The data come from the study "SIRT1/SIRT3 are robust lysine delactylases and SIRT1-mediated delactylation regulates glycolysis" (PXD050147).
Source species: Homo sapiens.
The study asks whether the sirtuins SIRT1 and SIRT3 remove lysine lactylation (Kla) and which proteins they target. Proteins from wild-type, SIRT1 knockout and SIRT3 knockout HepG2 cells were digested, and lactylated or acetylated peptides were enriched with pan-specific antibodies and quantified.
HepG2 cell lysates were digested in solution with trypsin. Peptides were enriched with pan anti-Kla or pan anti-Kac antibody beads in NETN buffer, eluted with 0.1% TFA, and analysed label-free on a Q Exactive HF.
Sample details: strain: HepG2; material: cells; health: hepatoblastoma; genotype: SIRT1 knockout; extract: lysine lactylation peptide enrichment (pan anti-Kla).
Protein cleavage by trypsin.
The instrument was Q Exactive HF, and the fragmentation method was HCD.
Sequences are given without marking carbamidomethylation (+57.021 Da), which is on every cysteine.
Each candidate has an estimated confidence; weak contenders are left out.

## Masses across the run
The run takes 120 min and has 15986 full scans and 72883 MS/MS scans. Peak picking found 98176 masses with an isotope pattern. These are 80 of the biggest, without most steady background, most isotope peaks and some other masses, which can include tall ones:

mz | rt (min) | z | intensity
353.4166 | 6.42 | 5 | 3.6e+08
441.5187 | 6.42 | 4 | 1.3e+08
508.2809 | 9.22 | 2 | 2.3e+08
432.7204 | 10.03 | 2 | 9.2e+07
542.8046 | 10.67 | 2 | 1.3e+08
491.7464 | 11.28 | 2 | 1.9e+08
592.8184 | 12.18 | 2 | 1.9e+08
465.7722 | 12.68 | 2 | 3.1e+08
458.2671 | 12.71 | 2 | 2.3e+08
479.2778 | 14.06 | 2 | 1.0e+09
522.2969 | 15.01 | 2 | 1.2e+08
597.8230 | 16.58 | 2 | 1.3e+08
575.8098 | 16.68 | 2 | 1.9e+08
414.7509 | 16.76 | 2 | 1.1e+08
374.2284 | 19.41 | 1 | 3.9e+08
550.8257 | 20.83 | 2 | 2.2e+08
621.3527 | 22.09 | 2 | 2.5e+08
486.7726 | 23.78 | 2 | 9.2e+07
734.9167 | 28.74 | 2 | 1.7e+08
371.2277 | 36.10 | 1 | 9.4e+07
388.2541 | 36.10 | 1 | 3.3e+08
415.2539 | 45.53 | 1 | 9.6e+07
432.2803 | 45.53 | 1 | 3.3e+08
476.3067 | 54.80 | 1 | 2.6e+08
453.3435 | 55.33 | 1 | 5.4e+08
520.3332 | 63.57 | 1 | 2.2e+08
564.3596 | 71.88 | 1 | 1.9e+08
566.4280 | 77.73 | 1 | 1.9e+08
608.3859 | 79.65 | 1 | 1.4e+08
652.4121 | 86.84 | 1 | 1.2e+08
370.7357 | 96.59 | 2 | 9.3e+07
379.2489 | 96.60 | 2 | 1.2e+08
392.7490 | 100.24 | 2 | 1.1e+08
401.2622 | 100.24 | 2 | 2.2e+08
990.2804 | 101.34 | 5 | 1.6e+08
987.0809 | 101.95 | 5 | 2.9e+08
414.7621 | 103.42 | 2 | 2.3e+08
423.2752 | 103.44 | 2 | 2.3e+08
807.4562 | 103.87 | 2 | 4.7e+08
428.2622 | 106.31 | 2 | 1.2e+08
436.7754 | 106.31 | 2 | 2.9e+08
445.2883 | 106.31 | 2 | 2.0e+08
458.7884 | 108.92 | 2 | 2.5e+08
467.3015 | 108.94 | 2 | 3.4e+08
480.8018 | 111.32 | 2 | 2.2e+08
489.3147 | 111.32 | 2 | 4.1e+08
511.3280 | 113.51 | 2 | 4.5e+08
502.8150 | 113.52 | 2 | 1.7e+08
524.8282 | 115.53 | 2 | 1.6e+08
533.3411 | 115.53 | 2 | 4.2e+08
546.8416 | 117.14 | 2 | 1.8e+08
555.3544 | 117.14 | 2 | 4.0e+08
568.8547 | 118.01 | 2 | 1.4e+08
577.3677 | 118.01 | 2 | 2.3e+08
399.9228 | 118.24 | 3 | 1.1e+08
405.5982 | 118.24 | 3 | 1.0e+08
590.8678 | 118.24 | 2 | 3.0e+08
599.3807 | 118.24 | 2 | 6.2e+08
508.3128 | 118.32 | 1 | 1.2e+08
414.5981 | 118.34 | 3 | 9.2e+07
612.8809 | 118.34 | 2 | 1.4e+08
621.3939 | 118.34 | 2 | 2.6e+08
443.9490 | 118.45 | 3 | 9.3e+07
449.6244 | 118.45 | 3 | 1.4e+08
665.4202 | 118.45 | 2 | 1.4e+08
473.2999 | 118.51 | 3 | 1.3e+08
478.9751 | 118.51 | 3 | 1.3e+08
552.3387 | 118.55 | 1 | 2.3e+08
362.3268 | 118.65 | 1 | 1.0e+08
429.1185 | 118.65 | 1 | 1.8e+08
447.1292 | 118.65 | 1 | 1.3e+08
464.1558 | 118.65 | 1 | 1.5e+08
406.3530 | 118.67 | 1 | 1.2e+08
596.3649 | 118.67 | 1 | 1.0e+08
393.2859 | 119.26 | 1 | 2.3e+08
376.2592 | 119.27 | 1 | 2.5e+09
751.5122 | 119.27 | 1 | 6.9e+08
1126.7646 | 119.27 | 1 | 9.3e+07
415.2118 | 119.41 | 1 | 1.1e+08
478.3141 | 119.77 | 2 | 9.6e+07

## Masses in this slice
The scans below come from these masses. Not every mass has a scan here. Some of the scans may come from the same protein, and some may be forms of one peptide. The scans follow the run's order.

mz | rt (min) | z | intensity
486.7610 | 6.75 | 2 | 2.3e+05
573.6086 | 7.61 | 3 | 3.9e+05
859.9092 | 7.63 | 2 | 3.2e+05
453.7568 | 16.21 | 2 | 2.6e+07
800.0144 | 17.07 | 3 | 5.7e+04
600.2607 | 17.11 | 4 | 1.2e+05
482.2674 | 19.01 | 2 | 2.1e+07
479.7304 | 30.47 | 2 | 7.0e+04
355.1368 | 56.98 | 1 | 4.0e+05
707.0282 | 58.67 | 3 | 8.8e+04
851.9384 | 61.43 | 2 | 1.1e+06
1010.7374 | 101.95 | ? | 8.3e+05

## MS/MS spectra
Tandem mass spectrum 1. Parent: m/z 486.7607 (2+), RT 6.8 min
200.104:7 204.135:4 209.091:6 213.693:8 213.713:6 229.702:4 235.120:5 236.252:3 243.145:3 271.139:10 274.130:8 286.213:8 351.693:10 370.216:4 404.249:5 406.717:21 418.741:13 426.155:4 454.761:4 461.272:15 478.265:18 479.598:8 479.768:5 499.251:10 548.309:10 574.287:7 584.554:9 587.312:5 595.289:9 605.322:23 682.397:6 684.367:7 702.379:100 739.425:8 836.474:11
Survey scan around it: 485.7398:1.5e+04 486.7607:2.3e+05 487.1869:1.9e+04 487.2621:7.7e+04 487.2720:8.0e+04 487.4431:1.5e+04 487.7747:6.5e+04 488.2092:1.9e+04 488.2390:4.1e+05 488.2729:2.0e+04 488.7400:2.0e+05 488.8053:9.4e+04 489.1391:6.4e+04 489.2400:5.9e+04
Peak labels:
int AQ	200.10
y2+	204.14
a3+	243.15
b3+	271.14
y7++	351.69
y3+	404.25
y8-H2O++	406.72
y4+	461.27
int PGSGK(+72.02)	499.25
y5+	548.31
y6-H2O+	587.31
y6+	605.32
y7-H2O+	684.37
y7+	702.38
Candidate peptides:
  AAQPGSGK(+72.02)GK (likely, 75%)
  other (long shot, 25%)

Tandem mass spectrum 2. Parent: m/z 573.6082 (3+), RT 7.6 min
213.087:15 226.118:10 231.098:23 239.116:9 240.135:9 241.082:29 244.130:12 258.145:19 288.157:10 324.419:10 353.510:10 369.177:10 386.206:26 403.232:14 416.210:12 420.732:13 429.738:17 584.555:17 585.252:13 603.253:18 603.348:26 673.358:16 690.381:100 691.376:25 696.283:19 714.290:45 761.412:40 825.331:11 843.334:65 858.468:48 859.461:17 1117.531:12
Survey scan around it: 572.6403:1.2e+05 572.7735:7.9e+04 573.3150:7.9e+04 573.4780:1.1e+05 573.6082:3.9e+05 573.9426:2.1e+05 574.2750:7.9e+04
Peak labels:
a2+	231.10
b2-H2O+	241.08
int DK	244.13
y2-NH3+	258.15
int SK(+72.02)	288.16
y3-NH3+	386.21
y3+	403.23
y7-H2O++	420.73
y7++	429.74
b5-H2O+	585.25
y4+	603.35
y5-NH3+	673.36
y5+	690.38
b6-H2O+	714.29
y6+	761.41
b7-H2O+	843.33
y7+	858.47
Candidate peptides:
  EETDKEEPASK(+72.02)QQK (toss-up, 40%)
  other (toss-up, 60%)

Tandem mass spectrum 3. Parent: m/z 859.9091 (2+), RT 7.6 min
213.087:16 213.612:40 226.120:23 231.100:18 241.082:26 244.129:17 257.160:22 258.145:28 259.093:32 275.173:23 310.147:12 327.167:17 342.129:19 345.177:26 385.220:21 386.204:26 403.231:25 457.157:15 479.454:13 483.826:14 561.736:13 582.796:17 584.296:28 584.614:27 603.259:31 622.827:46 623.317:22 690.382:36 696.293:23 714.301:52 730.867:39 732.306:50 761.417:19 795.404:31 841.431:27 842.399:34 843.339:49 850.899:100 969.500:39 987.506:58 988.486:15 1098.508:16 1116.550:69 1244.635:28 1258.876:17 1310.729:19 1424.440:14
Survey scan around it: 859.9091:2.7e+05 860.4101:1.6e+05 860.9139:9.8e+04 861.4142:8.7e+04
Peak labels:
a2+	231.10
b2-H2O+	241.08
int DK	244.13
y2-H2O+	257.16
y2-NH3+	258.15
b2+	259.09
y2+	275.17
int TDK-H2O	327.17
b3-H2O+	342.13
int TDK	345.18
y3-H2O+	385.22
y3-NH3+	386.20
y3+	403.23
b4-H2O+	457.16
b5+	603.26
y10++	622.83
y5+	690.38
b6-H2O+	714.30
y12++	730.87
b6+	732.31
y6+	761.42
y7-NH3+	841.43
b7-H2O+	843.34
prec-H2O++	850.90
y8-H2O+	969.50
y8+	987.51
y9+	1116.55
y10+	1244.64
Candidate peptides:
  EETDKEEPASK(+72.02)QQK (likely, 75%)
  other (long shot, 25%)

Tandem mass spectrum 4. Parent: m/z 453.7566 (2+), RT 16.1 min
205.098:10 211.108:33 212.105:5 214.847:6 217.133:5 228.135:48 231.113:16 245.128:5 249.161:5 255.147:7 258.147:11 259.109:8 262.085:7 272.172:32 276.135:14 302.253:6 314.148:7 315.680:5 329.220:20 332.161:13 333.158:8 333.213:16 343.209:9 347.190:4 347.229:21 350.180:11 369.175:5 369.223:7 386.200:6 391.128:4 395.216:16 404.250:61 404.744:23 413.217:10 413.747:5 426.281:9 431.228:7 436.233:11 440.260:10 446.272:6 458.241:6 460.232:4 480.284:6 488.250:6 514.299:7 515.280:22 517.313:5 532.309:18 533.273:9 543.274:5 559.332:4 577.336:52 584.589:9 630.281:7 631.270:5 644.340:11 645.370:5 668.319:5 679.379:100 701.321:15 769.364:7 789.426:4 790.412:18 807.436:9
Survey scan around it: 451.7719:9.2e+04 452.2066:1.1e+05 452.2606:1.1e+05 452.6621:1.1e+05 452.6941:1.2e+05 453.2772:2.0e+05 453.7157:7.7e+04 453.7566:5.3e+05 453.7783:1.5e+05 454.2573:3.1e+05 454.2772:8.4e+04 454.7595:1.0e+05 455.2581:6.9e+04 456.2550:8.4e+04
Peak labels:
b2-NH3+	211.11
b2+	228.14
y4-NH3++	258.15
int QF	276.14
y2-H2O+	329.22
int FQG	333.16
y2+	347.23
y3+	404.25
y4-H2O+	514.30
y4-NH3+	515.28
y4+	532.31
int FQGK(+72.02)	533.27
y5+	679.38
y6-NH3+	790.41
y6+	807.44
Candidate peptides:
  VQFQGK(+72.02)K (likely, 80%)
  VQFQGKK(+72.02) (long shot, 10%)
Positional isomers that this scan does not fully resolve.

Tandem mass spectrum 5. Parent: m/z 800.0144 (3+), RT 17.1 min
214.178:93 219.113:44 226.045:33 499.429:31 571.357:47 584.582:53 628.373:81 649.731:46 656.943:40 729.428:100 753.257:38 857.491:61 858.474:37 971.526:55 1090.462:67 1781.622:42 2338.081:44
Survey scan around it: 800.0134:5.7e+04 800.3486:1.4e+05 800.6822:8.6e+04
Peak labels:
b2+	219.11
y4+	571.36
y5+	628.37
b11++	649.73
y6+	729.43
y8+	857.49
y9+	971.53
y19++	1090.46
Candidate peptides:
  FASDDEHDEHDENGATGPVK(+72.02)R (toss-up, 40%)
  other (toss-up, 60%)

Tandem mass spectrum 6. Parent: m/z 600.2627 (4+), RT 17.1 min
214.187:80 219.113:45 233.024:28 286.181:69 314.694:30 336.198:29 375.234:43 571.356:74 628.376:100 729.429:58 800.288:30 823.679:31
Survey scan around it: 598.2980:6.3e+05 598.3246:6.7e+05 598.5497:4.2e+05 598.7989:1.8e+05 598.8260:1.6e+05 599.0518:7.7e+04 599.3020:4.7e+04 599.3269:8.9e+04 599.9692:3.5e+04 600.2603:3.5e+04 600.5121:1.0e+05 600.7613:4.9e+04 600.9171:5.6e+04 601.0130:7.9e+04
Peak labels:
b2+	219.11
y4++	286.18
y5++	314.69
y2+	375.23
y4+	571.36
y5+	628.38
y6+	729.43
Candidate peptides:
  FASDDEHDEHDENGATGPVK(+72.02)R (toss-up, 40%)
  other (toss-up, 60%)

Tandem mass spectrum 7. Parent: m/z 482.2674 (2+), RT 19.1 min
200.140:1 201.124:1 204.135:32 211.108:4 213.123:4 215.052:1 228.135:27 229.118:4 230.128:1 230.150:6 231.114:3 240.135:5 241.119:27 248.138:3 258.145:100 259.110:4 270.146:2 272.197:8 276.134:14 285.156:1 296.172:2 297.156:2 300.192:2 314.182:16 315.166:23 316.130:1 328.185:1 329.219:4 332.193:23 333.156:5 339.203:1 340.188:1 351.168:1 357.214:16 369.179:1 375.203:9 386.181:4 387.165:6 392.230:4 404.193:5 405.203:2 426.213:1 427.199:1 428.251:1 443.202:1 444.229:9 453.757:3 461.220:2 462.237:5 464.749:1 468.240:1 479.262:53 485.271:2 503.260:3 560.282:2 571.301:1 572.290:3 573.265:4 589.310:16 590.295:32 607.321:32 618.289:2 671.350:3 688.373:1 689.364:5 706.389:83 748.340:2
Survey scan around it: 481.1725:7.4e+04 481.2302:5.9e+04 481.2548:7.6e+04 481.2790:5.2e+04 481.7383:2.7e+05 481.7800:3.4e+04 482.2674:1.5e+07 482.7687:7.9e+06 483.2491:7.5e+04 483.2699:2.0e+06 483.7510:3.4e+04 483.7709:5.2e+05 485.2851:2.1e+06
Peak labels:
int VQ-CO	200.14
y2+	204.14
int VQ	228.14
a2+	230.15
y4++	240.14
b2-NH3+	241.12
int QF-CO	248.14
b2+	258.15
int K(+72.02)V-CO	272.20
int QF	276.13
int K(+72.02)V	300.19
y3-H2O+	314.18
y3-NH3+	315.17
a3+	329.22
y3+	332.19
int FQG	333.16
b3-H2O+	339.20
b3-NH3+	340.19
b3+	357.21
int VQF	375.20
int QFQ	404.19
int K(+72.02)VQ	428.25
y7++	453.76
y4-NH3+	462.24
y4+	479.26
b4+	485.27
int VQFQ	503.26
y5-NH3+	590.30
y5+	607.32
y6-NH3+	689.36
y6+	706.39
Candidate peptides:
  GK(+72.02)VQFQGK (likely, 75%)
  other (long shot, 25%)

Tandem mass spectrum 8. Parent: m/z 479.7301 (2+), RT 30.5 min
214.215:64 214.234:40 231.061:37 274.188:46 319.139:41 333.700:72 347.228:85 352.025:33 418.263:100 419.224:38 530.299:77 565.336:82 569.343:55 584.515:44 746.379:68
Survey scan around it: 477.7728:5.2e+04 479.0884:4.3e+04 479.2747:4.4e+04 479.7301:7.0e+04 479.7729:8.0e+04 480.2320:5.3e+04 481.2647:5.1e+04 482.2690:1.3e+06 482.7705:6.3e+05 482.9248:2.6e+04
Peak labels:
b2+	231.06
y2+	347.23
y3+	418.26
y4+	565.34
Candidate peptides:
  DDYFAK(+72.02)K (very likely, 85%)
  DDYFAKK(+72.02) (long shot, 5%)
Positional isomers that this scan does not fully resolve.

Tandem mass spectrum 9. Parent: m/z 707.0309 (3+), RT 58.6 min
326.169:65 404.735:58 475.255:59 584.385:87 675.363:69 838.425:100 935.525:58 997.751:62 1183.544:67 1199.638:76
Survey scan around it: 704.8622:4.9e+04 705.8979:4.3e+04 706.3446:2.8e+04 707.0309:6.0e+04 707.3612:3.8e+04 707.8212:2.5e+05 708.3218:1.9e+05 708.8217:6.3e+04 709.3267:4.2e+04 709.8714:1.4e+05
Peak labels:
int PEV	326.17
y4+	475.26
y5+	675.36
y6+	838.43
b9+	935.53
y9+	1183.54
Candidate peptides:
  SPSKPLPEVTDEYK(+72.02)NDVK selected as M+1 (toss-up, 40%)
  other (toss-up, 60%)

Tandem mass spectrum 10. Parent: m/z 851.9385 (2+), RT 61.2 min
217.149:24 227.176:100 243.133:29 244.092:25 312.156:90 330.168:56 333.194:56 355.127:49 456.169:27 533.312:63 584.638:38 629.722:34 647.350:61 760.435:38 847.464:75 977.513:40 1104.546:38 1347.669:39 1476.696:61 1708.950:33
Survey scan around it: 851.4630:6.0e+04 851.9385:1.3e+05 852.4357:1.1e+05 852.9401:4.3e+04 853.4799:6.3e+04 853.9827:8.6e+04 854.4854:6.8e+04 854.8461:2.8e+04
Peak labels:
b2+	227.18
int IE	243.13
int DQ	244.09
int ESL-H2O	312.16
int ESL	330.17
y2+	333.19
y3+	533.31
y4+	647.35
y5+	760.44
y6+	847.46
y10+	1347.67
y11+	1476.70
Candidate peptides:
  IIEDQQESLNK(+72.02)WK (likely, 75%)
  other (long shot, 25%)

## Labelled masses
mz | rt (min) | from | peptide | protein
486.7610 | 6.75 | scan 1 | AAQPGSGK(+72.02)GK (uncertain) | SSB, if the peptide is right
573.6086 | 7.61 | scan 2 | EETDKEEPASK(+72.02)QQK (only a guess) | SSB, if the peptide is right
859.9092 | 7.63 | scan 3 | EETDKEEPASK(+72.02)QQK (uncertain) | SSB, if the peptide is right
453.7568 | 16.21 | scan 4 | VQFQGK(+72.02)K (site uncertain) | SSB
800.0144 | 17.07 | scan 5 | FASDDEHDEHDENGATGPVK(+72.02)R (only a guess) | SSB, if the peptide is right
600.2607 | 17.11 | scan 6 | FASDDEHDEHDENGATGPVK(+72.02)R (only a guess) | SSB, if the peptide is right
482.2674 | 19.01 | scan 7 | GK(+72.02)VQFQGK (uncertain) | SSB, if the peptide is right
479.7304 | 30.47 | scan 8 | DDYFAK(+72.02)K (site uncertain) | SSB
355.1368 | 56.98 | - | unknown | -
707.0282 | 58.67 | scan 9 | SPSKPLPEVTDEYK(+72.02)NDVK selected as M+1 (only a guess) | SSB, if the peptide is right
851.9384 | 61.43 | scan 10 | IIEDQQESLNK(+72.02)WK (uncertain) | SSB, if the peptide is right
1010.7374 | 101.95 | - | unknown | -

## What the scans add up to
- Scans 4 and 8: 2 peptides of Lupus La protein (SSB, P05455). These scans cover residues 186-192 and 355-361 of its 408 residues. Scans 1, 2, 3, 5, 6, 7, 9 and 10 may belong here too.